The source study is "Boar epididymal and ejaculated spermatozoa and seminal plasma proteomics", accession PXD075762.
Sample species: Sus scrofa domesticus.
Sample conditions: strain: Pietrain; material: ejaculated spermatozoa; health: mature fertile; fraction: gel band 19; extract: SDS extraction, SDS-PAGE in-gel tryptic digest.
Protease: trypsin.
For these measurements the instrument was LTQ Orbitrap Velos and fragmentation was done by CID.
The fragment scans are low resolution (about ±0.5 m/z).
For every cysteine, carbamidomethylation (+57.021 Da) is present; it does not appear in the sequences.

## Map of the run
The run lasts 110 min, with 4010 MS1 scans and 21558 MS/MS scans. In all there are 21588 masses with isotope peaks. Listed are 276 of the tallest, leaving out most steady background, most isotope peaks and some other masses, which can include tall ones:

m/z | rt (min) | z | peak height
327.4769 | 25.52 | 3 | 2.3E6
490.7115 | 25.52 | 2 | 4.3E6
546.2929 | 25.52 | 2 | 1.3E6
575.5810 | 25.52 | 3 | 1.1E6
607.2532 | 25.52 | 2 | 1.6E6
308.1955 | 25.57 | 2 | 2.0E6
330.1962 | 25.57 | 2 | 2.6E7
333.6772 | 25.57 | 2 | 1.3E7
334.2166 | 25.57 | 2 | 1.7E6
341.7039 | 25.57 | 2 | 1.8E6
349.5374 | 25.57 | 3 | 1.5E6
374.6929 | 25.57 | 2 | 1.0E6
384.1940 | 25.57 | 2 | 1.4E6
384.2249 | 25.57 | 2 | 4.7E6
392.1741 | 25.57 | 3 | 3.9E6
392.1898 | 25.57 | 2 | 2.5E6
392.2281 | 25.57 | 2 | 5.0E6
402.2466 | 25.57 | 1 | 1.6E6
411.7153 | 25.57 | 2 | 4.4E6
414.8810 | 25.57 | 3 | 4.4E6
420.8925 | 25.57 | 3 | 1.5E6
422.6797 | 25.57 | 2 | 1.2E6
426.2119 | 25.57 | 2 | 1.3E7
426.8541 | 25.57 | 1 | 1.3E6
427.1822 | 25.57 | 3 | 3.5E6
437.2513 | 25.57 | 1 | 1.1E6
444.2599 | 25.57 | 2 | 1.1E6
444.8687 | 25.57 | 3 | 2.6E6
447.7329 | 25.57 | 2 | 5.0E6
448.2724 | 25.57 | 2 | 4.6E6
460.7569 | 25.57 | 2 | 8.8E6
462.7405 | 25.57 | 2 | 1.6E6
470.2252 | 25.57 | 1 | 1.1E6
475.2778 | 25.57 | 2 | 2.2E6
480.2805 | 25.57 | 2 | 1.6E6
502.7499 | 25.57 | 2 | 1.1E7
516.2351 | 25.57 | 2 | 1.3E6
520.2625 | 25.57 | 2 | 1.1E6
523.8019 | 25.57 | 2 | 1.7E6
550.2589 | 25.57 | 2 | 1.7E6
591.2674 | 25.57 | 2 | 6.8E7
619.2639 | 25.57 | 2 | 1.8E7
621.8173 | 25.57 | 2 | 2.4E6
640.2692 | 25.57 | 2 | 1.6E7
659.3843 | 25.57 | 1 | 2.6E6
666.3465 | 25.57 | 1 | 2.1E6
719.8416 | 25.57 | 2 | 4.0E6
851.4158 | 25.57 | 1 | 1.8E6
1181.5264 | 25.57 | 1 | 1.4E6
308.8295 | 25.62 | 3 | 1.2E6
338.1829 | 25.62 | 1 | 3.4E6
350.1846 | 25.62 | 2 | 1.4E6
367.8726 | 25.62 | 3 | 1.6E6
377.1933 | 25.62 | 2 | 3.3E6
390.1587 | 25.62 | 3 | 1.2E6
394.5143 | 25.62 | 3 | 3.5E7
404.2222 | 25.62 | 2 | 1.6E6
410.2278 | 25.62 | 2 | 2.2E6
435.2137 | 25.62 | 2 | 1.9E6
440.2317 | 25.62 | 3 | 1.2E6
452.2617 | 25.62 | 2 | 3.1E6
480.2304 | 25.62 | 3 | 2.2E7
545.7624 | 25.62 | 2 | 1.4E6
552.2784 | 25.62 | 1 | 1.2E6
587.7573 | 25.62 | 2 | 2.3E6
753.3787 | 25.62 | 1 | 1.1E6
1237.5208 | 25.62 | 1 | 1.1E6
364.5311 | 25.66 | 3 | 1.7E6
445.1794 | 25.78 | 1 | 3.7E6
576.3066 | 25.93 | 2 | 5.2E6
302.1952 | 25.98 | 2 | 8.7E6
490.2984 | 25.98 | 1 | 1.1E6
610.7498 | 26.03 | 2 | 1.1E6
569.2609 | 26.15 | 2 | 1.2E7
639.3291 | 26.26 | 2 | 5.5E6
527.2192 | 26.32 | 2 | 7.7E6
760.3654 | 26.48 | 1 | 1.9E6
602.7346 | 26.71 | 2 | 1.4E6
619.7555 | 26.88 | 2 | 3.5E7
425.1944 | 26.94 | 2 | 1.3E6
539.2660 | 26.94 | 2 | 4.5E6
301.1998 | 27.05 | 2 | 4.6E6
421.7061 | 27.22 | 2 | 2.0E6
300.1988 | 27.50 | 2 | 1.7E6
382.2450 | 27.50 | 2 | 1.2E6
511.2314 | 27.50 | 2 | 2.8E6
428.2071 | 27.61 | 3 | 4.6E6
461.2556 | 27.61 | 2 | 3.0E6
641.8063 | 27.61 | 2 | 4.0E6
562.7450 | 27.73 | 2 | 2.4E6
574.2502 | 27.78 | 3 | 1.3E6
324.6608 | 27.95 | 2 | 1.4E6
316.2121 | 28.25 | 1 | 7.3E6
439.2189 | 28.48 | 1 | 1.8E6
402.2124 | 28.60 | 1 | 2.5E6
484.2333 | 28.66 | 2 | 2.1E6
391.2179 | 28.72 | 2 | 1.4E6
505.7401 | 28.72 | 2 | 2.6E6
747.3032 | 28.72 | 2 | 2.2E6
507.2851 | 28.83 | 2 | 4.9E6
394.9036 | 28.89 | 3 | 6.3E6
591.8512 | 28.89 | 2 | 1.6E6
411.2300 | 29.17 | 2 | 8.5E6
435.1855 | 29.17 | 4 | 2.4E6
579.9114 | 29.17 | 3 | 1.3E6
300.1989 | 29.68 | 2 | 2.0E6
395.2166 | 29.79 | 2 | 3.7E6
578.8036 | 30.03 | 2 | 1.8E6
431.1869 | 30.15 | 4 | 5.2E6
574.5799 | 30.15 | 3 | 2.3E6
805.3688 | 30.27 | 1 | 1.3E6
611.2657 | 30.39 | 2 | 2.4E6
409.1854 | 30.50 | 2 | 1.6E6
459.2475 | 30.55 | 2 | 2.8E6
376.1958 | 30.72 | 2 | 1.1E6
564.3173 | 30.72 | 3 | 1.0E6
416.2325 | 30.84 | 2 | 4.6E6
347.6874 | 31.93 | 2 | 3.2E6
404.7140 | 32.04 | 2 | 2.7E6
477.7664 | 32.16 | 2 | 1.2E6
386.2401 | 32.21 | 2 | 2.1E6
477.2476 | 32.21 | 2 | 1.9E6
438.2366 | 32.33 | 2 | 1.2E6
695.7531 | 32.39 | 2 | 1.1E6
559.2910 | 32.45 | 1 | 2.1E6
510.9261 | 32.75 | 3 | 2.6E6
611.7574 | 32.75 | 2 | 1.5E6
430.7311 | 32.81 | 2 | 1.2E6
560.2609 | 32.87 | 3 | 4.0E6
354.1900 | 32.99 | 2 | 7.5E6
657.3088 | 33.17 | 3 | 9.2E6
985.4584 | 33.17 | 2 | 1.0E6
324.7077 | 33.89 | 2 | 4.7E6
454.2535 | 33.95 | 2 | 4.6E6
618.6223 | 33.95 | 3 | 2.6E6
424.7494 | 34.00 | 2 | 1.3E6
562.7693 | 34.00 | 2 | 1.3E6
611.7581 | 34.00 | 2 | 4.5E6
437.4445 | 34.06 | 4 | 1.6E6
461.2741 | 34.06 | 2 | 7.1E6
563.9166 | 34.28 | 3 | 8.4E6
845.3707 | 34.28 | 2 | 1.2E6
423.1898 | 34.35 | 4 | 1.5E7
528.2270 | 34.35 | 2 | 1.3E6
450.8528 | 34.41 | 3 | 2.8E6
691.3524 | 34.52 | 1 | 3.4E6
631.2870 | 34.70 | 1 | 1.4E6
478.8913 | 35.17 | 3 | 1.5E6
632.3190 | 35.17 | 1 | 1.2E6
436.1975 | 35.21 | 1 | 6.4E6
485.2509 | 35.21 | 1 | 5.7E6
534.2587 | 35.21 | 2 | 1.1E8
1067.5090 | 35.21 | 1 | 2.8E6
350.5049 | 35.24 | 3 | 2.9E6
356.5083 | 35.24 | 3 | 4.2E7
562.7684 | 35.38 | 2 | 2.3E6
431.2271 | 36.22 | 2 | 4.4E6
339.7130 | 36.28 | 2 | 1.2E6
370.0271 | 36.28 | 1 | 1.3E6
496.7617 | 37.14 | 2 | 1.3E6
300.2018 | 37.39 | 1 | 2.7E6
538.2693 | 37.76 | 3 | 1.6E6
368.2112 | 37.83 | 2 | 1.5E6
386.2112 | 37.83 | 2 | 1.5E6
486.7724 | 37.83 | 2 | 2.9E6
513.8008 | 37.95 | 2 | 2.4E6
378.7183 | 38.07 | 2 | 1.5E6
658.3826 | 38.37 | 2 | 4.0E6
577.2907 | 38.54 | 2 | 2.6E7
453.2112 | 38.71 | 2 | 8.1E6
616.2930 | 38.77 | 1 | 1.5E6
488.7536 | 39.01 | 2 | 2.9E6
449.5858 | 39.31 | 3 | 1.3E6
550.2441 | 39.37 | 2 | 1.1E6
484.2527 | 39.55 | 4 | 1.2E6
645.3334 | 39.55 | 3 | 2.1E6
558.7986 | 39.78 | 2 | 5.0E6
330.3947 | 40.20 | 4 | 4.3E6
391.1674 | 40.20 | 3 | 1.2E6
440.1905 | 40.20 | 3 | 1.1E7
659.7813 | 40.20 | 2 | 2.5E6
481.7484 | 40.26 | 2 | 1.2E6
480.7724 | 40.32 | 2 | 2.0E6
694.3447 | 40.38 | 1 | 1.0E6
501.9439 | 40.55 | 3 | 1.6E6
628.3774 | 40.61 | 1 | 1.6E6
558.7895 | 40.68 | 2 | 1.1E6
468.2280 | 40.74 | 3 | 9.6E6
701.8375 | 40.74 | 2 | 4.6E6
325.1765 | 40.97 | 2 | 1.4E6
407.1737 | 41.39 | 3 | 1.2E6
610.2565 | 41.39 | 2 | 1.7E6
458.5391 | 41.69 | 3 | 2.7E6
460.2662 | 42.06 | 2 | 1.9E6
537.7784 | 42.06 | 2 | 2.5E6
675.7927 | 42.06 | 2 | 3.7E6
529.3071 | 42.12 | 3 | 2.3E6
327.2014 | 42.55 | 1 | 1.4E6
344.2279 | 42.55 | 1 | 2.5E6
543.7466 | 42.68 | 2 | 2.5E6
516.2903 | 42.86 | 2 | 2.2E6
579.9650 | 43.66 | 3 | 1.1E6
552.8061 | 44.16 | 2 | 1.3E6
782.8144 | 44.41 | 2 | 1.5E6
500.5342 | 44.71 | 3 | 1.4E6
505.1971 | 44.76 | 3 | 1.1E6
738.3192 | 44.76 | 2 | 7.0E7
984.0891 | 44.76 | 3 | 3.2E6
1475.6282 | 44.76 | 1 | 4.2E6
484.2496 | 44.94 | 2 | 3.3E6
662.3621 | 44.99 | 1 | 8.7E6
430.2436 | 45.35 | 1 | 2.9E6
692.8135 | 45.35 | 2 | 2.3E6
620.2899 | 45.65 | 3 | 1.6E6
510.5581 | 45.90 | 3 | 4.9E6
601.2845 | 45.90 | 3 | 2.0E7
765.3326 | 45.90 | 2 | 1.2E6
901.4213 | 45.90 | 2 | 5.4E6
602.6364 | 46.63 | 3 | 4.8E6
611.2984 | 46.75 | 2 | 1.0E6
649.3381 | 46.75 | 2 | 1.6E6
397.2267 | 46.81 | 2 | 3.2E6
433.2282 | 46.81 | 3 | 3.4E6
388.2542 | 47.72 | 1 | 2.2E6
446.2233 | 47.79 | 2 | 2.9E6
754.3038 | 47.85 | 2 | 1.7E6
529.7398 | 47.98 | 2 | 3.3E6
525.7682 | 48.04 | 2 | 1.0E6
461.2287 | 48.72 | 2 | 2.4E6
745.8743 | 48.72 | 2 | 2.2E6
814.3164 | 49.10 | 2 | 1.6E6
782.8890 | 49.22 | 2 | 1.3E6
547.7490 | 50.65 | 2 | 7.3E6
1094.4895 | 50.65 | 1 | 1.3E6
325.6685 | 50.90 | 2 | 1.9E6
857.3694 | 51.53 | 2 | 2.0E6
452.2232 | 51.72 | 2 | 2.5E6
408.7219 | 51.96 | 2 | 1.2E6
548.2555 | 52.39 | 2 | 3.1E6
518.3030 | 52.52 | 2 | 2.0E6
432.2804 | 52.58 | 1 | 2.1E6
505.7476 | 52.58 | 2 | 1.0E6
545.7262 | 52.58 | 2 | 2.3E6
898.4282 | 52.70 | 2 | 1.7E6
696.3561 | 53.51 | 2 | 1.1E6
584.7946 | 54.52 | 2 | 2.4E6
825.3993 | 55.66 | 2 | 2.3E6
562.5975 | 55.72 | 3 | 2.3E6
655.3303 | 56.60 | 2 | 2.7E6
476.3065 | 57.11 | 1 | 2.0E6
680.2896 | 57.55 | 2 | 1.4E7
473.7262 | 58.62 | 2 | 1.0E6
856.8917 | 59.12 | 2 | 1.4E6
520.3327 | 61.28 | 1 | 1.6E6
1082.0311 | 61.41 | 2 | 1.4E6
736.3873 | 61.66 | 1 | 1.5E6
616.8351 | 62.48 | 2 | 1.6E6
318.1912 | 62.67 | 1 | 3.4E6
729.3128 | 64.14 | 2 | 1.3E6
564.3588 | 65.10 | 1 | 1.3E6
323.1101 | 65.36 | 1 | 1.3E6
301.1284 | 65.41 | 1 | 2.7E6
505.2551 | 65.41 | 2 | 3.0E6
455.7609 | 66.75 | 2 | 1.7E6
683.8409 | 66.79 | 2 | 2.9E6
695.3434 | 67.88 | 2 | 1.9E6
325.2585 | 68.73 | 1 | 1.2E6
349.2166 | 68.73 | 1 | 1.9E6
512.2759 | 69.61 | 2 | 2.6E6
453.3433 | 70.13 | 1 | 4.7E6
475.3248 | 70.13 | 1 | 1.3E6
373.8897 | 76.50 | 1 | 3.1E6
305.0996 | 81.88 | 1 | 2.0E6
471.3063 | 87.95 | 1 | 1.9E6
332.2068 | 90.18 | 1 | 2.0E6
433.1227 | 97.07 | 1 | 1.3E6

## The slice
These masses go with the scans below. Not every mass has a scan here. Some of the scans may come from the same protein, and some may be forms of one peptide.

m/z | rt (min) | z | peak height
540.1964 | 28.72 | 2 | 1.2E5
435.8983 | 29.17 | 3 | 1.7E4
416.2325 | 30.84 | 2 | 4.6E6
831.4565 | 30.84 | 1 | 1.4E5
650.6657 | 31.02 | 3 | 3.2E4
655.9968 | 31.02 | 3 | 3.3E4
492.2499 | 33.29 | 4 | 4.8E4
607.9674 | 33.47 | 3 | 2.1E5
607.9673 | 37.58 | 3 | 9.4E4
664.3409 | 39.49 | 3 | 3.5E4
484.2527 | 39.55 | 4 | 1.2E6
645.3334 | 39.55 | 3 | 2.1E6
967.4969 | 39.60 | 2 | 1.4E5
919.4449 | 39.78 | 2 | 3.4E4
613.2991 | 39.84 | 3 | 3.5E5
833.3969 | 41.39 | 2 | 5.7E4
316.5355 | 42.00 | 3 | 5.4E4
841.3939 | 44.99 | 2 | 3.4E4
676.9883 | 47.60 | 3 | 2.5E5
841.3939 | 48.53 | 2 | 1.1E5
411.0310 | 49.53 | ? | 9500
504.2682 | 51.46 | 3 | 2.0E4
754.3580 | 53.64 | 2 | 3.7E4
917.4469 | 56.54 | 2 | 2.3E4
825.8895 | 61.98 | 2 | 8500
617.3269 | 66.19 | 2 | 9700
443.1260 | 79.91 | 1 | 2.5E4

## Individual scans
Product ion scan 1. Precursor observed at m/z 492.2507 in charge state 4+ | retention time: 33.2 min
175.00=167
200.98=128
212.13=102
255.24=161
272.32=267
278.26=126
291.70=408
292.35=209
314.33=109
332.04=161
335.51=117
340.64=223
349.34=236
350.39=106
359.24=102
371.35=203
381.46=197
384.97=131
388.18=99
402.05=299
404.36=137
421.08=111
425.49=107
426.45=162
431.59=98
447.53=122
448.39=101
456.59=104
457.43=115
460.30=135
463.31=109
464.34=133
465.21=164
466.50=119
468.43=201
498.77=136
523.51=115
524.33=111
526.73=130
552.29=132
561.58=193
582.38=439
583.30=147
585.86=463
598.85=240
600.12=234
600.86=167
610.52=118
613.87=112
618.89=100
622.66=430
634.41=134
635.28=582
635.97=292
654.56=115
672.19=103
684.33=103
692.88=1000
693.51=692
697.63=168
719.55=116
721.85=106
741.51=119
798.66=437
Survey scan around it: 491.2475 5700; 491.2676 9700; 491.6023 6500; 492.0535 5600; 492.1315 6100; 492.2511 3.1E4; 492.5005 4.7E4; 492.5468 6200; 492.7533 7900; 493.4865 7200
Fragment annotation:
m/z 272.32: y2 +PR
m/z 371.35: y3 +V
m/z 582.38: y5 +PN
m/z 291.70: y5^2
m/z 697.63: y6 +D
m/z 622.66: y10^2
m/z 585.86: b9^2
m/z 635.28: b10^2 +V
m/z 692.88: b11^2 +D
m/z 741.51: b12^2 +P
m/z 798.66: b13^2 +N
m/z 583.30: y5+i
Proposed peptide: KRNPEPW[+31.9898]ETVDPNVPR
Chance of being right: 0.75
Close rivals: none
From: Normal mucosa of esophagus-specific gene 1 protein (A0A8D1GCT8), if the peptide is right

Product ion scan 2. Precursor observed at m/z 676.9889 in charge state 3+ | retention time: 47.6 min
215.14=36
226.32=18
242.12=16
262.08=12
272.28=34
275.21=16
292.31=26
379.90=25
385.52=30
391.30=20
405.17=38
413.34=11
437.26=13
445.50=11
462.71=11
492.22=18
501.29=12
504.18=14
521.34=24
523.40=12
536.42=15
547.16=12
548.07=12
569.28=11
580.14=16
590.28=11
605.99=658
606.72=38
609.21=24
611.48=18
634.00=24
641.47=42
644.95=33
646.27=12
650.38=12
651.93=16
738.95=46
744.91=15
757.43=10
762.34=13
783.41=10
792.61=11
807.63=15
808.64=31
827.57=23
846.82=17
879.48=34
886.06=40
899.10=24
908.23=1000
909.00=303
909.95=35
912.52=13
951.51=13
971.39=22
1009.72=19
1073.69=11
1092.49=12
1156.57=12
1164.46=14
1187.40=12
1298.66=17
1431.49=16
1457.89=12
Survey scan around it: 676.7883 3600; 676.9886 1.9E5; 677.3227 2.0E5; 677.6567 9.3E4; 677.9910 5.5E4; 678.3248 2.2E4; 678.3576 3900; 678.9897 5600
Fragment annotation:
m/z 272.28: y2 +PR
m/z 385.52: y3 +L
m/z 908.23: y14^2
m/z 605.99: y14^3
m/z 215.14: b2 +TI
m/z 879.48: b14^2
m/z 899.10: y14-H2O^2
m/z 521.34: b9-H2O^2
Proposed peptide: TIPTKEQCTYFCDLPR
Chance of being right: 0.90
Close rivals: none
From: WAP domain-containing protein (WFDC10AL, A0A8D0J2P9)

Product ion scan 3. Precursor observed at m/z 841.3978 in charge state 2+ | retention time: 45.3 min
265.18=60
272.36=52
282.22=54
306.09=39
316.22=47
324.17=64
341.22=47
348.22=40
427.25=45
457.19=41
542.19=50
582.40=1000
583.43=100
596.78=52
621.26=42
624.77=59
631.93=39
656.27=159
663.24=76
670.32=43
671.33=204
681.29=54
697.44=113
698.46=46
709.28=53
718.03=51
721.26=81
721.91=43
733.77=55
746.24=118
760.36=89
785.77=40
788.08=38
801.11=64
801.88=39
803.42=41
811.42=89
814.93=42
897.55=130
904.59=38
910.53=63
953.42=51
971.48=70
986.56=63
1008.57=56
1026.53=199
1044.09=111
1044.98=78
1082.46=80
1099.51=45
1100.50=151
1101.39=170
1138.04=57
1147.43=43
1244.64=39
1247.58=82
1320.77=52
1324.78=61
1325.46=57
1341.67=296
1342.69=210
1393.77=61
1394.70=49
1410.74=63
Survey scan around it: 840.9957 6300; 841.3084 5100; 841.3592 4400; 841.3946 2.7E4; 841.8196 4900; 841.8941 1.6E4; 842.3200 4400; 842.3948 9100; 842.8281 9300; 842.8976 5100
Fragment annotation:
m/z 272.36: y2 +PR
m/z 582.40: y5 +PNV
m/z 697.44: y6 +D
m/z 897.55: y8 +TV
m/z 1026.53: y9 +E
m/z 1244.64: y10 +W[+31.9898]
m/z 1341.67: y11 +P
m/z 671.33: y11^2
m/z 341.22: b3 +NPE
m/z 656.27: b5 +PW[+31.9898]
m/z 1100.50: b9
m/z 1410.74: b12 +PNV
m/z 1008.57: y9-H2O
m/z 324.17: b3-NH3
m/z 1082.46: b9-H2O
m/z 583.43: y5+i
m/z 698.46: y6+i
m/z 1342.69: y11+i
Proposed peptide: NPEPW[+31.9898]ETVDPNVPR
Chance of being right: 0.90
Close rivals: none
From: Normal mucosa of esophagus-specific gene 1 protein (A0A8D1GCT8)

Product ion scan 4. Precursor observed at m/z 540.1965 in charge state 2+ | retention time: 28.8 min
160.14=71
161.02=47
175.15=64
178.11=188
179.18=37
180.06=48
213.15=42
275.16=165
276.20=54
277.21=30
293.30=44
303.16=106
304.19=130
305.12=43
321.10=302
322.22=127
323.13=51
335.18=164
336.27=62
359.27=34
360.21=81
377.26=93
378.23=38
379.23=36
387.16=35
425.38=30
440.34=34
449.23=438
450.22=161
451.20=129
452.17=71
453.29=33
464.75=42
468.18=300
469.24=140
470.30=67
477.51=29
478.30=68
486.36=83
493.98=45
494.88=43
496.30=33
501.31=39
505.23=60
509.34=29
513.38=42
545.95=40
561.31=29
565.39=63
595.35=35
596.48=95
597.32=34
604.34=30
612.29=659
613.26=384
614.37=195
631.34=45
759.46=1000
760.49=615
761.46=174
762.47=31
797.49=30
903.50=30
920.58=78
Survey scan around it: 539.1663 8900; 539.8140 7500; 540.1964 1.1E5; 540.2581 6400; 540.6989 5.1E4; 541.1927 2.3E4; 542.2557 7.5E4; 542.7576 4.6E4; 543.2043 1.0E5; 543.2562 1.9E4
Fragment annotation:
m/z 175.15: y1 +R
m/z 335.18: y2 +C
m/z 449.23: y3 +N
m/z 612.29: y4 +Y
m/z 759.46: y5 +F
m/z 321.10: b2 +CC
m/z 468.18: b3 +F
m/z 631.34: b4 +Y
m/z 595.35: y4-NH3
m/z 303.16: b2-H2O
m/z 760.49: y5+i
Proposed peptide: CCFYNCR
Chance of being right: 0.99
Close rivals: none
From: WAP domain-containing protein (A0A8D0XEN3)

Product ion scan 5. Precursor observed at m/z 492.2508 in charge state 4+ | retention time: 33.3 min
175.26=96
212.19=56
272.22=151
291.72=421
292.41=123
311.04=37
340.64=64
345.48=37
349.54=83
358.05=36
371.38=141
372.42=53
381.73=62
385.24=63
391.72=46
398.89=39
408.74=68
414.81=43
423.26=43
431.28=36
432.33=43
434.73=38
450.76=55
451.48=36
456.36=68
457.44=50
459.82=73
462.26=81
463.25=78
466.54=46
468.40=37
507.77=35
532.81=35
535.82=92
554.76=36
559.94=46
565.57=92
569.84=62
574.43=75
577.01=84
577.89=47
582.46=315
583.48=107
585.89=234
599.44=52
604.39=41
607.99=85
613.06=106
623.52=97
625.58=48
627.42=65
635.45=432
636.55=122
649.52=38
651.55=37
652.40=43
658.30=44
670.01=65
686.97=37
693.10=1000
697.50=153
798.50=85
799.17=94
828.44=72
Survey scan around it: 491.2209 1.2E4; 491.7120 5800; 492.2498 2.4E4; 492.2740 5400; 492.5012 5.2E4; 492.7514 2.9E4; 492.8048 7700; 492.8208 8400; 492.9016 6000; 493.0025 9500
Fragment annotation: none
Proposed peptide: no confident match

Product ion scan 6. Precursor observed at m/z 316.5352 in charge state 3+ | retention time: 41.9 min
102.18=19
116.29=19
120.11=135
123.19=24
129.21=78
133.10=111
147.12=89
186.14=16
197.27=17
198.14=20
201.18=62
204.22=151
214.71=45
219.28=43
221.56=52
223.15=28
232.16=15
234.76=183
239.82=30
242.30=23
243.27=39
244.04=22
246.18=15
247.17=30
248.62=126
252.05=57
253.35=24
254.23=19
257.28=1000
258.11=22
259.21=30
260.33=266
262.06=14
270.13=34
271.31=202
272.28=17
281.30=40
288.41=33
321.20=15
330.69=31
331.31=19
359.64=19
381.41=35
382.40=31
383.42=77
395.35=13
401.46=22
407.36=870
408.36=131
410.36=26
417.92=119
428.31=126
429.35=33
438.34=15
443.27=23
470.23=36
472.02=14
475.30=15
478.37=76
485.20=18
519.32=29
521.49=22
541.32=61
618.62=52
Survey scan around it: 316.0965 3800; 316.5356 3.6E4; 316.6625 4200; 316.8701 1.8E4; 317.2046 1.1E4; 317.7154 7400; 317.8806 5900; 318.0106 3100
Fragment annotation:
m/z 147.12: y1 +K
m/z 260.33: y2 +L
m/z 407.36: y3 +F
m/z 204.22: y3^2
m/z 478.37: y4 +A
m/z 239.82: y4^2
m/z 417.92: y7^2 +KDL
m/z 541.32: b5
m/z 271.31: b5^2
m/z 243.27: y2-NH3
m/z 120.11: Imm-F
m/z 408.36: y3+i
Proposed peptide: LKDLAFLK
Chance of being right: 0.80
Close rivals: none
From: SLC35A4 upstream open reading frame protein (LOC102167522, A0A8D1PDT0), if the peptide is right

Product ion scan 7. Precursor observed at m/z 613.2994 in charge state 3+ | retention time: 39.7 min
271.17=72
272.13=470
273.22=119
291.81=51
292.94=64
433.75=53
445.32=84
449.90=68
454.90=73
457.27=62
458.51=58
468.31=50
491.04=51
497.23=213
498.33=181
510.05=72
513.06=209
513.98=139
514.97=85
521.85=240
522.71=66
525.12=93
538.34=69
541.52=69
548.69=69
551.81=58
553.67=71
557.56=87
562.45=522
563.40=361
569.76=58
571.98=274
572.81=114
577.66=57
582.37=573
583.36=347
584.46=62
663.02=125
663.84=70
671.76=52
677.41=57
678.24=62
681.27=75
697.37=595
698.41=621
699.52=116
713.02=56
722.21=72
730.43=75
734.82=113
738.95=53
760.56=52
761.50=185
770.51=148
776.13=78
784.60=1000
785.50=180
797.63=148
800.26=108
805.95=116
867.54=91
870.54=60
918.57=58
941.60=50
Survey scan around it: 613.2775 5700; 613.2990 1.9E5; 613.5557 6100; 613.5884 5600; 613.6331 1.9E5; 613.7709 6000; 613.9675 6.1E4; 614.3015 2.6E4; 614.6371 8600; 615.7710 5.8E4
Against scan 3, the neutral mass is about 156.10 Da heavier. The peaks in common include that scan's y2, y5 and y6. Moved by the same mass: scan 3's b3 to 497.23 (b4 here).
Fragment annotation:
m/z 272.13: y2 +PR
m/z 582.37: y5 +PNV
m/z 697.37: y6 +D
m/z 784.60: y13^2
m/z 271.17: b2 +RN
m/z 497.23: b4 +PE
m/z 941.60: b7 +PW[+31.9898]E
m/z 521.85: b8^2 +T
m/z 677.41: b11^2 +VDP
m/z 734.82: b12^2 +N
m/z 562.45: b9-H2O^2
Proposed peptide: RNPEPW[+31.9898]ETVDPNVPR
Chance of being right: 0.85
Close rivals: none
From: Normal mucosa of esophagus-specific gene 1 protein (A0A8D1GCT8)

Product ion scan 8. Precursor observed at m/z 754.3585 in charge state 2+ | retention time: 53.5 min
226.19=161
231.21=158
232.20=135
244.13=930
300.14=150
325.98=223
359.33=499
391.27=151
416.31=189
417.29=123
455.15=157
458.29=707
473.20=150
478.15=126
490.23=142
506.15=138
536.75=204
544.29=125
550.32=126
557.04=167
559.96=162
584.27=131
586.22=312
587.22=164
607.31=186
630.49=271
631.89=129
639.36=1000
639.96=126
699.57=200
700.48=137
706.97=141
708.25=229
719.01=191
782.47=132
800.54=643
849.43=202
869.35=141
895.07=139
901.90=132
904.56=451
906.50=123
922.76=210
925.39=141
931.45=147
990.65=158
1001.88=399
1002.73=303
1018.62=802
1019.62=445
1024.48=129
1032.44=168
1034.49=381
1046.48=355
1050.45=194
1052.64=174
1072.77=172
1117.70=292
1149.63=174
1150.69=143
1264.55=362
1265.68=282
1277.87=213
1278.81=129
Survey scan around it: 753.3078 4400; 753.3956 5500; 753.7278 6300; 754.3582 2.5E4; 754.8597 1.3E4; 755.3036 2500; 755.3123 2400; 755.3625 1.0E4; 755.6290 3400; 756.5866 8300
Fragment annotation:
m/z 244.13: y2 +PK
m/z 359.33: y3 +D
m/z 458.29: y4 +V
m/z 586.22: y5 +Q
m/z 699.57: y6 +L
m/z 800.54: y7 +T
m/z 1018.62: y8 +W[+31.9898]
m/z 1117.70: y9 +V
m/z 1277.87: y10 +C
m/z 639.36: y10^2
m/z 231.21: b2 +TE
m/z 391.27: b3 +C
m/z 490.23: b4 +V
m/z 708.25: b5 +W[+31.9898]
m/z 1050.45: b8 +TLQ
m/z 1149.63: b9 +V
m/z 1264.55: b10 +D
m/z 226.19: y2-H2O
m/z 782.47: y7-H2O
m/z 904.56: b7-H2O
m/z 1032.44: b8-H2O
m/z 1019.62: y8+i
m/z 1150.69: b9+i
m/z 1265.68: b10+i
m/z 1278.81: y10+i
Proposed peptide: TECVW[+31.9898]TLQVDPK
Chance of being right: 0.90
Close rivals: none
From: Major seminal plasma glycoprotein PSP-I (P35495)

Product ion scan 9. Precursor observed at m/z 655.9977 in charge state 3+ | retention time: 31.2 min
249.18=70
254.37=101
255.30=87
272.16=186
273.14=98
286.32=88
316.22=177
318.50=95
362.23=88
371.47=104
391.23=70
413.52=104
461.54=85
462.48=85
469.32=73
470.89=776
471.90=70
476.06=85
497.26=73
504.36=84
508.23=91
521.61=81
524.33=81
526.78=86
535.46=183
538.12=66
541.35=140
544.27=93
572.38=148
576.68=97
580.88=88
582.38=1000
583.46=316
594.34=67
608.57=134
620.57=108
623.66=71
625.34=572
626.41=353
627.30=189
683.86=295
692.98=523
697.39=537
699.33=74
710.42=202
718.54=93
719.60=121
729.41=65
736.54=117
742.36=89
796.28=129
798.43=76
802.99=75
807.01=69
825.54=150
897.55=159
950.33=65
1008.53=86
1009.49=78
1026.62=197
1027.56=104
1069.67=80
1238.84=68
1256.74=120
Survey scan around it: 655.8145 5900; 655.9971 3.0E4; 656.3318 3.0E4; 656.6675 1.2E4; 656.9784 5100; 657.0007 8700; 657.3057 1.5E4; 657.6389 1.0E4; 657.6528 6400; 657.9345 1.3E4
Relative to scan 7, this peptide measures about 128.09 Da heavier. The peaks in common include scan 7's y2, y5 and y6. Shifted by that mass, divided by the ion's charge: scan 7's b4 to 625.34 (b5 here), b7 to 1069.67 (b8 here), b12^2 to 798.43 (b13^2 here).
Fragment annotation:
m/z 272.16: y2 +PR
m/z 582.38: y5 +PNV
m/z 697.39: y6 +D
m/z 897.55: y8 +TV
m/z 1026.62: y9 +E
m/z 625.34: b5
m/z 470.89: b7^2 +PW[+31.9898]
m/z 1069.67: b8 +E
m/z 535.46: b8^2
m/z 692.98: b11^2 +TVD
m/z 798.43: b13^2 +PN
m/z 1008.53: y9-H2O
m/z 683.86: b11-H2O^2
m/z 583.46: y5+i
m/z 1027.56: y9+i
Proposed peptide: KRNPEPW[+31.9898]ETVDPNVPR
Chance of being right: 0.85
Close rivals: none
From: Normal mucosa of esophagus-specific gene 1 protein (A0A8D1GCT8)

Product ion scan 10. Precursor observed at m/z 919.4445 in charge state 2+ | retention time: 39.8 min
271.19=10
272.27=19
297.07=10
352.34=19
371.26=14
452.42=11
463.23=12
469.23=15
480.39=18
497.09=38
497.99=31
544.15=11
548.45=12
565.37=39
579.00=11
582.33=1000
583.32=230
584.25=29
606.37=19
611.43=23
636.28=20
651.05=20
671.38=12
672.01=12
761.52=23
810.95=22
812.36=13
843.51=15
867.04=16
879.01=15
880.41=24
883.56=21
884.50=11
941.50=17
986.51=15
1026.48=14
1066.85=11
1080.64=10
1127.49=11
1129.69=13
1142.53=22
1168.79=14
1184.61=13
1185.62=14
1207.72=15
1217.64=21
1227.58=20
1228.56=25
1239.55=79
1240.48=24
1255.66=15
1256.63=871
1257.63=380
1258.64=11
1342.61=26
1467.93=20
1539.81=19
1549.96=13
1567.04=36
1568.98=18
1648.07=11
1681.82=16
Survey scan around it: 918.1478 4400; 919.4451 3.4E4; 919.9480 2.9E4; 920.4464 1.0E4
Relative to scan 3, the neutral mass is about 156.09 Da heavier. The peaks in common include that scan's y5. Moved by the same mass: that scan's b3 to 497.09 (b4 here), b9 to 1256.63 (b10 here).
Fragment annotation:
m/z 582.33: y5
m/z 497.09: b4
m/z 1256.63: b10
m/z 1467.93: b12 +PN
m/z 565.37: y5-NH3
m/z 880.41: y8-NH3
m/z 1239.55: b10-NH3
m/z 1228.56: a10
m/z 583.32: y5+i
m/z 1240.48: b10-NH3+i
m/z 1257.63: b10+i
Proposed peptide: RNPEPW[+31.9898]ETVDPNVPR
Chance of being right: 0.90
Close rivals: none
From: Normal mucosa of esophagus-specific gene 1 protein (A0A8D1GCT8)

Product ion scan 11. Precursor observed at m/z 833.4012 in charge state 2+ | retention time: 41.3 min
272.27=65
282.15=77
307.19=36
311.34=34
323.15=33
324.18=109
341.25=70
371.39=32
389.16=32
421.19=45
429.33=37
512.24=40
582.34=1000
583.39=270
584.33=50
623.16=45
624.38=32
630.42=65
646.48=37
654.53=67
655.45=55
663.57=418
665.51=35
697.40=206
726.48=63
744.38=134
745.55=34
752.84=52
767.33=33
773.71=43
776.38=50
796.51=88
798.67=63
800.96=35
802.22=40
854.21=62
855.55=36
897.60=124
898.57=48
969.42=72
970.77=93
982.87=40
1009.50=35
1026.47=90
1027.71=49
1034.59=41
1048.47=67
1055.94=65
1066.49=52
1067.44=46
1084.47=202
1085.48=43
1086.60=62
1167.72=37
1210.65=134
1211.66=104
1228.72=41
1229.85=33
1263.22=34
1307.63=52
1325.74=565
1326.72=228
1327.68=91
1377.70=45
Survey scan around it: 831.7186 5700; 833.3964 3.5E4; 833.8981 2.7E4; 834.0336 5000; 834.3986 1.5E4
Fragment annotation:
m/z 272.27: y2 +PR
m/z 371.39: y3 +V
m/z 582.34: y5 +PN
m/z 697.40: y6 +D
m/z 796.51: y7 +V
m/z 897.60: y8 +T
m/z 1026.47: y9 +E
m/z 1228.72: y10 +W[+15.9949]
m/z 1325.74: y11 +P
m/z 663.57: y11^2
m/z 776.38: y13^2 +PE
m/z 341.25: b3 +NPE
m/z 969.42: b8
m/z 1084.47: b9 +D
m/z 1009.50: y9-NH3
m/z 1210.65: y10-H2O
m/z 1307.63: y11-H2O
m/z 323.15: b3-H2O
m/z 324.18: b3-NH3
m/z 421.19: b4-NH3
m/z 1066.49: b9-H2O
m/z 1377.70: b12-NH3
m/z 583.39: y5+i
m/z 898.57: y8+i
m/z 1085.48: b9+i
m/z 1229.85: y10+i
m/z 1326.72: y11+i
Proposed peptide: NPEPW[+15.9949]ETVDPNVPR
Chance of being right: 0.40
Close rivals: none
From: Normal mucosa of esophagus-specific gene 1 protein (A0A8D1GCT8), if the peptide is right

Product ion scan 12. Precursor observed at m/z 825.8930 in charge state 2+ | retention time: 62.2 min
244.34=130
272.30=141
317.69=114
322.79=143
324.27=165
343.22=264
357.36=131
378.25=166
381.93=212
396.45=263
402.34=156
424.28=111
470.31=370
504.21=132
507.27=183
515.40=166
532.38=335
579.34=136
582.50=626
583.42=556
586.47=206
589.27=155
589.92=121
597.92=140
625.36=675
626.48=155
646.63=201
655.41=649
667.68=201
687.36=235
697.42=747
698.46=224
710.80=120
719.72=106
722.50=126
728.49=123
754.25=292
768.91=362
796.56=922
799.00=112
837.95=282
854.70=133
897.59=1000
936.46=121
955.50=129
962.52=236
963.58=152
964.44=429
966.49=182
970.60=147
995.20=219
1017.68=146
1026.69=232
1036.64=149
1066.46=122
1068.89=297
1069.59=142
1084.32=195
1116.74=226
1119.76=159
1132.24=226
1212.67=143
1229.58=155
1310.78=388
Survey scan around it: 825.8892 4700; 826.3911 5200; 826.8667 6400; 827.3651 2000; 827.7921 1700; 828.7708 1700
Against scan 3, this peptide measures about 31.01 Da lighter. The peaks in common include scan 3's y2, y5, y6, y8 and y9. Shifted by that mass, divided by the ion's charge: scan 3's b5 to 625.36, b9 to 1069.59, y11^2 to 655.41.
Fragment annotation:
m/z 272.30: y2 +PR
m/z 582.50: y5 +PNV
m/z 697.42: y6 +D
m/z 796.56: y7 +V
m/z 897.59: y8 +T
m/z 1026.69: y9 +E
m/z 1212.67: y10 +W
m/z 655.41: y11^2 +P
m/z 625.36: b5
m/z 754.25: b6 +E
m/z 1069.59: b9 +TVD
m/z 324.27: b3-H2O
m/z 936.46: b8-H2O
m/z 626.48: b5+i
m/z 698.46: y6+i
Proposed peptide: N[+0.9840]PEPWETVDPNVPR
Chance of being right: 0.70
Close rivals: none
From: Normal mucosa of esophagus-specific gene 1 protein (A0A8D1GCT8), if the peptide is right

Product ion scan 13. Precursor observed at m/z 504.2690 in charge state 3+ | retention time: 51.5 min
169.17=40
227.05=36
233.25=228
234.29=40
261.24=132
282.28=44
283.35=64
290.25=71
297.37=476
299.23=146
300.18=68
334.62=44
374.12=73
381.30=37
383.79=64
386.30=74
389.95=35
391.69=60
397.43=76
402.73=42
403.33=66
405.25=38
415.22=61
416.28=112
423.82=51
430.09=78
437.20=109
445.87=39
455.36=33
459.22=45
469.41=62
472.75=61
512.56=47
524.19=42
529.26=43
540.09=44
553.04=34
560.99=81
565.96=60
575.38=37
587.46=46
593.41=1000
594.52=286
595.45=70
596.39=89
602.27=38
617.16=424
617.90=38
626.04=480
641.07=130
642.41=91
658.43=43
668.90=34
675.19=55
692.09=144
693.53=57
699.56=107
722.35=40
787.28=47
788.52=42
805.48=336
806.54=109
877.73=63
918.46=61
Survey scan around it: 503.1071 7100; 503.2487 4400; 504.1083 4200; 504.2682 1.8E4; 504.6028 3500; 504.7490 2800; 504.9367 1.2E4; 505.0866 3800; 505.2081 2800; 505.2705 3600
Fragment annotation:
m/z 617.16: y12^2
m/z 261.24: b2-H2O
m/z 297.37: b5^2 or y6^2
m/z 593.41: y6 or b5
m/z 805.48: y8 or b7
Proposed peptide: YDRTGIVLSANSSK
Chance of being right: 0.35
Close rivals: none
From: GPN-loop GTPase (A0A8D1WH66), if the peptide is right

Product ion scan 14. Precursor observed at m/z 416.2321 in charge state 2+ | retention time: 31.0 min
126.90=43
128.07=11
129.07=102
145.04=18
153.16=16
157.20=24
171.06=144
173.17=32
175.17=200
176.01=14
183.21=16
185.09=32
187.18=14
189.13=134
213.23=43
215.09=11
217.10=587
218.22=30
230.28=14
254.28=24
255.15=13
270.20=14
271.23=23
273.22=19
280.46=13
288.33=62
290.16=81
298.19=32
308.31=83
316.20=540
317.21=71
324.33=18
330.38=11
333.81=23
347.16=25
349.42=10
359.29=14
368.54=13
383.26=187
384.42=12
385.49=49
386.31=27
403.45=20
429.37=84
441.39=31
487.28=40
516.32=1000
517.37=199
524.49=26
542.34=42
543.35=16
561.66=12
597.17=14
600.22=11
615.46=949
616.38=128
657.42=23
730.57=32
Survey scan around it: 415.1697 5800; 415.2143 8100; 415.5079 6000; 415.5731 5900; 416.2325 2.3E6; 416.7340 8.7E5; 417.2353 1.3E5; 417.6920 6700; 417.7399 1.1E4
Fragment annotation:
m/z 175.17: y1 +R
m/z 290.16: y2 +D
m/z 516.32: y4 +II
m/z 615.46: y5 +V
m/z 308.31: y5^2
m/z 730.57: y6 +D
m/z 217.10: b2 +TD
m/z 316.20: b3 +V
m/z 429.37: b4 +I
m/z 542.34: b5 +I
m/z 657.42: b6 +D
m/z 157.20: y1-H2O
m/z 298.19: b3-H2O
m/z 524.49: b5-H2O
m/z 189.13: a2
m/z 288.33: a3
m/z 517.37: y4+i
m/z 543.35: b5+i
m/z 616.38: y5+i
Proposed peptide: TDVIIDR
Chance of being right: 0.99
Close rivals: none
From: Normal mucosa of esophagus-specific gene 1 protein (A0A8D1GCT8)

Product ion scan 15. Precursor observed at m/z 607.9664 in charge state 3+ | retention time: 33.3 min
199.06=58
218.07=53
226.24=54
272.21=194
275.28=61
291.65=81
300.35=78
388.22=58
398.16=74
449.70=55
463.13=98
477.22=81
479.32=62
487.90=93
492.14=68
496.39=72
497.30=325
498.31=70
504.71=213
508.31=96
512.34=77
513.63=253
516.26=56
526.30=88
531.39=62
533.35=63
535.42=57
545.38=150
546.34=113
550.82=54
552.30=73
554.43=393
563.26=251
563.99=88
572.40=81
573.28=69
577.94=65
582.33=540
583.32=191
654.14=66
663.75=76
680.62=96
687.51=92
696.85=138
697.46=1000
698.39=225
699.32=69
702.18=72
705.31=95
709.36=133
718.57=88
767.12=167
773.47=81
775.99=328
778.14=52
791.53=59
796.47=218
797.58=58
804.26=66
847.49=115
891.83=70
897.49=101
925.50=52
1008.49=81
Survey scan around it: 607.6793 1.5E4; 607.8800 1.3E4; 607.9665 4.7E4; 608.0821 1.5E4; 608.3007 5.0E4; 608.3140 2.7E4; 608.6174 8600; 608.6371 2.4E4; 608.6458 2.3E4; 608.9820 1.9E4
Against scan 7, this peptide measures about 16.00 Da lighter. The peaks in common include scan 7's b4, y2, y5 and y6. Moved by the same mass: scan 7's b7 to 925.50.
Fragment annotation:
m/z 272.21: y2 +PR
m/z 582.33: y5 +PNV
m/z 291.65: y5^2
m/z 697.46: y6 +D
m/z 897.49: y8 +TV
m/z 497.30: b4
m/z 925.50: b7 +PW[+15.9949]E
m/z 463.13: b7^2
m/z 563.26: b9^2 +TV
m/z 775.99: b13^2
m/z 479.32: b4-H2O
m/z 1008.49: b8-H2O
m/z 554.43: b9-H2O^2
m/z 767.12: b13-H2O^2
m/z 513.63: b8^2 or y9^2
m/z 796.47: y7 or b6
m/z 498.31: b4+i
m/z 583.32: y5+i
m/z 698.39: y6+i
Proposed peptide: RNPEPW[+15.9949]ETVDPNVPR
Chance of being right: 0.50
Close rivals: RNPEP[+15.9949]WETVDPNVPR [0.20]
From: Normal mucosa of esophagus-specific gene 1 protein (A0A8D1GCT8), if the peptide is right

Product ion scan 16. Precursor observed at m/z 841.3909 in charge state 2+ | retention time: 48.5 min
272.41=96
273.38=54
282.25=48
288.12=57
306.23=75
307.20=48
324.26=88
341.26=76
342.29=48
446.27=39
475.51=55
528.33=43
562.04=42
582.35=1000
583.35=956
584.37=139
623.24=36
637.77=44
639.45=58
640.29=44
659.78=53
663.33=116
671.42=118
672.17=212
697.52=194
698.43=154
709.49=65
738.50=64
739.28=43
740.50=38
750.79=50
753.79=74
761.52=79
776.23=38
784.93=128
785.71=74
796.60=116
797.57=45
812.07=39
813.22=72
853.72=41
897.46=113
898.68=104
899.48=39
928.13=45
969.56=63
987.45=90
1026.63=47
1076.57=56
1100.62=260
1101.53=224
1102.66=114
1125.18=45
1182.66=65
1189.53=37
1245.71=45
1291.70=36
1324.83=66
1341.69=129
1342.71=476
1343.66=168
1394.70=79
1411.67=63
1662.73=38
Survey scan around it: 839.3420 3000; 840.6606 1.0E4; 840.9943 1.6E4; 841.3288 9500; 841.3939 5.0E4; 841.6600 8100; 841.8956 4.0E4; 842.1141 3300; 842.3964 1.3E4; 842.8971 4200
Same precursor as scan 3, but 3 min later. The peaks in common include scan 3's b9, y2, y5, y6, y8, y9, y11 and y11^2.
Fragment annotation:
m/z 272.41: y2 +PR
m/z 582.35: y5 +PNV
m/z 697.52: y6 +D
m/z 796.60: y7 +V
m/z 897.46: y8 +T
m/z 1026.63: y9 +E
m/z 1341.69: y11 +PW[+31.9898]
m/z 671.42: y11^2
m/z 341.26: b3 +NPE
m/z 1100.62: b9
m/z 1324.83: y11-NH3
m/z 324.26: b3-NH3
m/z 639.45: b5-NH3
m/z 797.57: y7+i
m/z 1101.53: b9+i
Proposed peptide: NPEPW[+31.9898]ETVDPNVPR
Chance of being right: 0.90
Close rivals: none
From: Normal mucosa of esophagus-specific gene 1 protein (A0A8D1GCT8)

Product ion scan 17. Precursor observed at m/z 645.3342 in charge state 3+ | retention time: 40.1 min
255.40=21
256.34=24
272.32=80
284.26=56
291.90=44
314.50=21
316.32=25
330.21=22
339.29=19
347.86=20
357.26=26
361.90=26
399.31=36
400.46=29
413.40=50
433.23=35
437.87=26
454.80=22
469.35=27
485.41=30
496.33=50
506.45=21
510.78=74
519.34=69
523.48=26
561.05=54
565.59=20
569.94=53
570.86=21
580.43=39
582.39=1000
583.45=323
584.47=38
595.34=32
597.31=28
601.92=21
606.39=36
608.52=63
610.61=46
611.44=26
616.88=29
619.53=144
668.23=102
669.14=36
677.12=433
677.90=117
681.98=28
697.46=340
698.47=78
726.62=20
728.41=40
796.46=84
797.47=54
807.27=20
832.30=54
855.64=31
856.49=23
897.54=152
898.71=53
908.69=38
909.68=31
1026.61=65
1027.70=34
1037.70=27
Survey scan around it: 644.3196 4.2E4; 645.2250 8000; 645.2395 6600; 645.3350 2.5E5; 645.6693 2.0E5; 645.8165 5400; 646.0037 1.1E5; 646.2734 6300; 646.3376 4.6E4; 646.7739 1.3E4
Compared with scan 9, the neutral mass is about 31.99 Da lighter. Recurring here: that scan's y2, y5, y6, y8 and y9. Moved by the same mass, divided by the ion's charge: scan 9's b8 to 1037.70, b8^2 to 519.34, b11^2 to 677.12.
Fragment annotation:
m/z 272.32: y2 +PR
m/z 485.41: y4 +NV
m/z 582.39: y5 +P
m/z 697.46: y6 +D
m/z 796.46: y7 +V
m/z 897.54: y8 +T
m/z 1026.61: y9 +E
m/z 399.31: b3 +KRN
m/z 496.33: b4 +P
m/z 1037.70: b8
m/z 519.34: b8^2
m/z 569.94: b9^2 +T
m/z 619.53: b10^2 +V
m/z 677.12: b11^2 +D
m/z 668.23: b11-H2O^2 or b11-NH3^2
m/z 583.45: y5+i
m/z 698.47: y6+i
m/z 797.47: y7+i
m/z 898.71: y8+i
m/z 1027.70: y9+i
Proposed peptide: KRNPEPWETVDPNVPR
Chance of being right: 0.99
Close rivals: none
From: Normal mucosa of esophagus-specific gene 1 protein (A0A8D1GCT8)

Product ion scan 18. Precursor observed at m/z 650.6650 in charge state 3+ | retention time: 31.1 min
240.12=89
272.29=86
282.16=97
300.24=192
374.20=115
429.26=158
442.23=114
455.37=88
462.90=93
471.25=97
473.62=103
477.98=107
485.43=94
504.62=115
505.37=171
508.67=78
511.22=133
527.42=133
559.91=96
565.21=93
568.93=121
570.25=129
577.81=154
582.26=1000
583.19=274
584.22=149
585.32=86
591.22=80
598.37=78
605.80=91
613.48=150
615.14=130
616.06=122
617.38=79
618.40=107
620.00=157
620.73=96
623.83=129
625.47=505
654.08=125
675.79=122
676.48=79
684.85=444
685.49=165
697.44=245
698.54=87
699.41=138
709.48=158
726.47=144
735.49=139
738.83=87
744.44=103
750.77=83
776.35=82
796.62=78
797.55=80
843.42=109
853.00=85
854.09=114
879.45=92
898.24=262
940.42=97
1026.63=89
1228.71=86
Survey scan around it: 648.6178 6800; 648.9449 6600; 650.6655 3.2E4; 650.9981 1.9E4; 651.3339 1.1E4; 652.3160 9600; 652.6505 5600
Against scan 17, this peptide measures about 15.99 Da heavier. Shared peaks include that scan's y2, y4, y5, y6, y7 and y9. Shifted by that mass, divided by the ion's charge: that scan's b9^2 to 577.81, b11^2 to 684.85.
Fragment annotation:
m/z 272.29: y2 +PR
m/z 485.43: y4 +NV
m/z 582.26: y5 +P
m/z 697.44: y6 +D
m/z 796.62: y7 +V
m/z 1026.63: y9 +ET
m/z 1228.71: y10 +W[+15.9949]
m/z 615.14: y10^2
m/z 776.35: y13^2 +PEP
m/z 625.47: b5
m/z 462.90: b7^2 +PW[+15.9949]
m/z 577.81: b9^2 +ET
m/z 684.85: b11^2 +VD
m/z 527.42: b8^2 or b13^3
m/z 583.19: y5+i
m/z 698.54: y6+i
Proposed peptide: KRNPEPW[+15.9949]ETVDPNVPR
Chance of being right: 0.60
Close rivals: KRNPEP[+15.9949]WETVDPNVPR [0.10]
From: Normal mucosa of esophagus-specific gene 1 protein (A0A8D1GCT8), if the peptide is right

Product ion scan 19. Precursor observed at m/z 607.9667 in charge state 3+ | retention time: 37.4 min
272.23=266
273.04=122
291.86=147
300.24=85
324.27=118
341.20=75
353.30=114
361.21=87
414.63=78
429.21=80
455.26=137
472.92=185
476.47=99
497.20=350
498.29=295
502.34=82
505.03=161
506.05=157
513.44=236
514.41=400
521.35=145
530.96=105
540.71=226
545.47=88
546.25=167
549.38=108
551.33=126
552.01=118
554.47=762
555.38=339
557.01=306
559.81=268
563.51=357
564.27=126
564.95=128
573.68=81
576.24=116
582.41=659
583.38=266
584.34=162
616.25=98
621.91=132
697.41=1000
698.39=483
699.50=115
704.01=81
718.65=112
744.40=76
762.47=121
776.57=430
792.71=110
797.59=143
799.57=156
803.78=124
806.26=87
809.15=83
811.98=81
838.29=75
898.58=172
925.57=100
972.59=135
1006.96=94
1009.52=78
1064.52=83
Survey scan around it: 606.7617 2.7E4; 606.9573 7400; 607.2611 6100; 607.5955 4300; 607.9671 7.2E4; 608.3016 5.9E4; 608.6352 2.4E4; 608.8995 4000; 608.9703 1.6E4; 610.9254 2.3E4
Fragment annotation: none
Proposed peptide: no confident match

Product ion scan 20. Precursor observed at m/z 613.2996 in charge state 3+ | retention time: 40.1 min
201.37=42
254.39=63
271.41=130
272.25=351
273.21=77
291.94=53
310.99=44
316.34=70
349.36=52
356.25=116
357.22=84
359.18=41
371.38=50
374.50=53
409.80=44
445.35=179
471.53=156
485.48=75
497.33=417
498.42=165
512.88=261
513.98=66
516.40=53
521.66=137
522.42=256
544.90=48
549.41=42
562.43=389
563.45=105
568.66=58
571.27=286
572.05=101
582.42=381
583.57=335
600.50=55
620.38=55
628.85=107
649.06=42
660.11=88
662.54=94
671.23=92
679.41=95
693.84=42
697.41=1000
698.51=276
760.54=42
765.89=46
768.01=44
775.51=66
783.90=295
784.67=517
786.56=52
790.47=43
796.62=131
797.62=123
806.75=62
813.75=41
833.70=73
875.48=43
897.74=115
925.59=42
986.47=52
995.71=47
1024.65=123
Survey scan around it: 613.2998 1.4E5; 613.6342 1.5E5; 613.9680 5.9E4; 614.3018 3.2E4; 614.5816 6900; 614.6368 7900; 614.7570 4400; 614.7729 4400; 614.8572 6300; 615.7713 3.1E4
The same precursor as scan 7 and at about the same time. Recurring here: scan 7's b4, b8^2, y2, y5, y6 and y13^2.
Fragment annotation:
m/z 272.25: y2 +PR
m/z 371.38: y3 +V
m/z 485.48: y4 +N
m/z 582.42: y5 +P
m/z 697.41: y6 +D
m/z 349.36: y6^2
m/z 796.62: y7 +V
m/z 671.23: y11^2
m/z 784.67: y13^2 +PE
m/z 497.33: b4
m/z 471.53: b7^2 +PW[+31.9898]E
m/z 521.66: b8^2 +T
m/z 571.27: b9^2 +V
m/z 628.85: b10^2 +D
m/z 783.90: b13^2 +PNV
m/z 679.41: y6-H2O
m/z 662.54: y11-H2O^2
m/z 512.88: b8-H2O^2
m/z 562.43: b9-H2O^2
m/z 498.42: b4+i
m/z 698.51: y6+i
Proposed peptide: RNPEPW[+31.9898]ETVDPNVPR
Chance of being right: 0.85
Close rivals: none
From: Normal mucosa of esophagus-specific gene 1 protein (A0A8D1GCT8)

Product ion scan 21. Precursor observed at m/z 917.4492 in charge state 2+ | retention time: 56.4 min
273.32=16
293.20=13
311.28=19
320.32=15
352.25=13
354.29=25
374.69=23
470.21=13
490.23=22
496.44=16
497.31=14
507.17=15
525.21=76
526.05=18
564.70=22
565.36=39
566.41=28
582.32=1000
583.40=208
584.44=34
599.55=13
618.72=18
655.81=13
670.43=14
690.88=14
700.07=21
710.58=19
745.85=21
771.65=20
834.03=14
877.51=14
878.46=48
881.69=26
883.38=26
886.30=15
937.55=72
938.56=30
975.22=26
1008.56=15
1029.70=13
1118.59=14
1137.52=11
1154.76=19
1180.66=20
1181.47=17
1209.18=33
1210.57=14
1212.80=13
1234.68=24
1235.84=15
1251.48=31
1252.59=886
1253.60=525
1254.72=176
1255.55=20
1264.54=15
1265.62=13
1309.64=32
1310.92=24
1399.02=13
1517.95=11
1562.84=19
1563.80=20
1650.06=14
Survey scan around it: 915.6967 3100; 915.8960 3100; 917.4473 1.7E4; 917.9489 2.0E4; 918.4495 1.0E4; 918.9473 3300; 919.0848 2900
Fragment annotation:
m/z 582.32: y5
m/z 1309.64: y11
m/z 525.21: b4
m/z 937.55: b7 +PWE
m/z 1137.52: b9 +TV
m/z 1252.59: b10 +D
m/z 354.29: y3-NH3
m/z 565.36: y5-NH3
m/z 1234.68: b10-H2O
m/z 526.05: b4+i
m/z 583.40: y5+i
m/z 938.56: b7+i
m/z 1235.84: b10-H2O+i
m/z 1253.60: b10+i
Proposed peptide: [+27.9949]-RNPEPWETVDPNVPR
Chance of being right: 0.65
Close rivals: none
From: Normal mucosa of esophagus-specific gene 1 protein (A0A8D1GCT8), if the peptide is right

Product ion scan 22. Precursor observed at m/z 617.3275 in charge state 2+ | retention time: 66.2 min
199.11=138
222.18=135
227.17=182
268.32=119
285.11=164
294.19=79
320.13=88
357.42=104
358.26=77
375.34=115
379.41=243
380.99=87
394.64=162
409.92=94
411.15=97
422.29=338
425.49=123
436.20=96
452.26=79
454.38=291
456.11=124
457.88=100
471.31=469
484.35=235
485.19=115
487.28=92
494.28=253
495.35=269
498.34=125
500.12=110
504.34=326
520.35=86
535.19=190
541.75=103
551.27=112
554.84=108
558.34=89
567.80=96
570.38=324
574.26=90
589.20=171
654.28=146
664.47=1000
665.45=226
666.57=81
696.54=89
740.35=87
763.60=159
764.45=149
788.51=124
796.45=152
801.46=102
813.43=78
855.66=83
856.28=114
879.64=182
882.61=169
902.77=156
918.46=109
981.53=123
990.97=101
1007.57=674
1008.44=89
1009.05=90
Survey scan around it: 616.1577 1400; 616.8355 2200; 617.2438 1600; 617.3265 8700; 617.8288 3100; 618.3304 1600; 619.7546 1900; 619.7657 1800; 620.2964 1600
Fragment annotation:
m/z 379.41: y3 +GFR
m/z 494.28: y4 +D
m/z 664.47: y6 +GL
m/z 763.60: y7 +V
m/z 1007.57: y9 +Q[+0.9840]D
m/z 504.34: y9^2
m/z 227.17: b2 +LL
m/z 471.31: b4 +Q[+0.9840]D
m/z 570.38: b5 +V
m/z 855.66: b8 +GLD
m/z 454.38: b4-NH3
m/z 665.45: y6+i
m/z 1008.44: y9+i
Proposed peptide: LLQ[+0.9840]DVGLDGFR
Chance of being right: 0.85
Close rivals: none
From: Sperm acrosome membrane-associated protein 3 (SPACA3, A0A8D0NQ40)

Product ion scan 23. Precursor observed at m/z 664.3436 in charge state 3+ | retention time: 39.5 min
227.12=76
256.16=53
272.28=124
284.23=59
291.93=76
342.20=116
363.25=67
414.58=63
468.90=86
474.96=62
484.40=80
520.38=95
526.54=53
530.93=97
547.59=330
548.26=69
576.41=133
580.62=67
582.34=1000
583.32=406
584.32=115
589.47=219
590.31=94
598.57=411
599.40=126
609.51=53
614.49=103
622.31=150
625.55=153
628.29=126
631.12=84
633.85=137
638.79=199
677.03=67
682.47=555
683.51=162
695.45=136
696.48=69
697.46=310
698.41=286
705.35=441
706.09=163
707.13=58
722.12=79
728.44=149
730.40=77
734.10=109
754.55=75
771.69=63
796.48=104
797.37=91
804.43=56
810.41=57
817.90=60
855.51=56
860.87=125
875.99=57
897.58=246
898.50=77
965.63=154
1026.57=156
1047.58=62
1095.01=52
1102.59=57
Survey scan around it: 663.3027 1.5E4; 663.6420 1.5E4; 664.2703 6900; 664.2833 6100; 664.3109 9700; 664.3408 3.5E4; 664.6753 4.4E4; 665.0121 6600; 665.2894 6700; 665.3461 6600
Fragment annotation: none
Proposed peptide: none found

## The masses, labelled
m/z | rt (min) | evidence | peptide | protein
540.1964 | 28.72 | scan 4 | CCFYNCR | WAP domain-containing protein (A0A8D0XEN3)
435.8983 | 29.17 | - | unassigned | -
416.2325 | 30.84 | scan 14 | TDVIIDR | Normal mucosa of esophagus-specific gene 1 protein (A0A8D1GCT8)
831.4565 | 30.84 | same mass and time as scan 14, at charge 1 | TDVIIDR | Normal mucosa of esophagus-specific gene 1 protein (A0A8D1GCT8)
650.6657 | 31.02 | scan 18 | KRNPEPW[+15.9949]ETVDPNVPR (uncertain) | Normal mucosa of esophagus-specific gene 1 protein (A0A8D1GCT8), if the peptide is right
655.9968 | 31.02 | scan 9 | KRNPEPW[+31.9898]ETVDPNVPR | Normal mucosa of esophagus-specific gene 1 protein (A0A8D1GCT8)
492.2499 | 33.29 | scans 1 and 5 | KRNPEPW[+31.9898]ETVDPNVPR (uncertain) | Normal mucosa of esophagus-specific gene 1 protein (A0A8D1GCT8), if the peptide is right
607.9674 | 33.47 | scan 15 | RNPEPW[+15.9949]ETVDPNVPR (uncertain) | Normal mucosa of esophagus-specific gene 1 protein (A0A8D1GCT8), if the peptide is right
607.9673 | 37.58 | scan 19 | unassigned | -
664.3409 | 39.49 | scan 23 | unassigned | -
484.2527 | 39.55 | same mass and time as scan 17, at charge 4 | KRNPEPWETVDPNVPR | Normal mucosa of esophagus-specific gene 1 protein (A0A8D1GCT8)
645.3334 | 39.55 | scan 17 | KRNPEPWETVDPNVPR | Normal mucosa of esophagus-specific gene 1 protein (A0A8D1GCT8)
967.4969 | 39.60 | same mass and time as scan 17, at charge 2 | KRNPEPWETVDPNVPR | Normal mucosa of esophagus-specific gene 1 protein (A0A8D1GCT8)
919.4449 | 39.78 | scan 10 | RNPEPW[+31.9898]ETVDPNVPR | Normal mucosa of esophagus-specific gene 1 protein (A0A8D1GCT8)
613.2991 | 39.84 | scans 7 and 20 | RNPEPW[+31.9898]ETVDPNVPR | Normal mucosa of esophagus-specific gene 1 protein (A0A8D1GCT8)
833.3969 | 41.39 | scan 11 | NPEPW[+15.9949]ETVDPNVPR (only a guess) | Normal mucosa of esophagus-specific gene 1 protein (A0A8D1GCT8), if the peptide is right
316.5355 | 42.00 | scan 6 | LKDLAFLK (uncertain) | SLC35A4 upstream open reading frame protein (A0A8D1PDT0), if the peptide is right
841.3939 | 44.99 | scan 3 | NPEPW[+31.9898]ETVDPNVPR | Normal mucosa of esophagus-specific gene 1 protein (A0A8D1GCT8)
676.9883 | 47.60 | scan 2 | TIPTKEQCTYFCDLPR | WFDC10AL
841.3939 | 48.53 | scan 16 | NPEPW[+31.9898]ETVDPNVPR | Normal mucosa of esophagus-specific gene 1 protein (A0A8D1GCT8)
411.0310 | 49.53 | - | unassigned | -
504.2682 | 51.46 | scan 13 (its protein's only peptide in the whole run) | YDRTGIVLSANSSK (only a guess) | GPN-loop GTPase (A0A8D1WH66), if the peptide is right (rests on one peptide)
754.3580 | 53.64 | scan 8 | TECVW[+31.9898]TLQVDPK | Major seminal plasma glycoprotein PSP-I (P35495)
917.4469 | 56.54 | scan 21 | [+27.9949]-RNPEPWETVDPNVPR (uncertain) | Normal mucosa of esophagus-specific gene 1 protein (A0A8D1GCT8), if the peptide is right
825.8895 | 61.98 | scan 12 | N[+0.9840]PEPWETVDPNVPR (uncertain) | Normal mucosa of esophagus-specific gene 1 protein (A0A8D1GCT8), if the peptide is right
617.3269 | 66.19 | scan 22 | LLQ[+0.9840]DVGLDGFR | SPACA3
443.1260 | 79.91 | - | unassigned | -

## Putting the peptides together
- Scans 3, 7, 9, 10, 14, 16, 17 and 20: 4 peptides of Normal mucosa of esophagus-specific gene 1 protein (A0A8D1GCT8). These scans cover residues 82-104 of its 127 residues. Scans 1, 11, 12, 15, 18 and 21 may belong here too.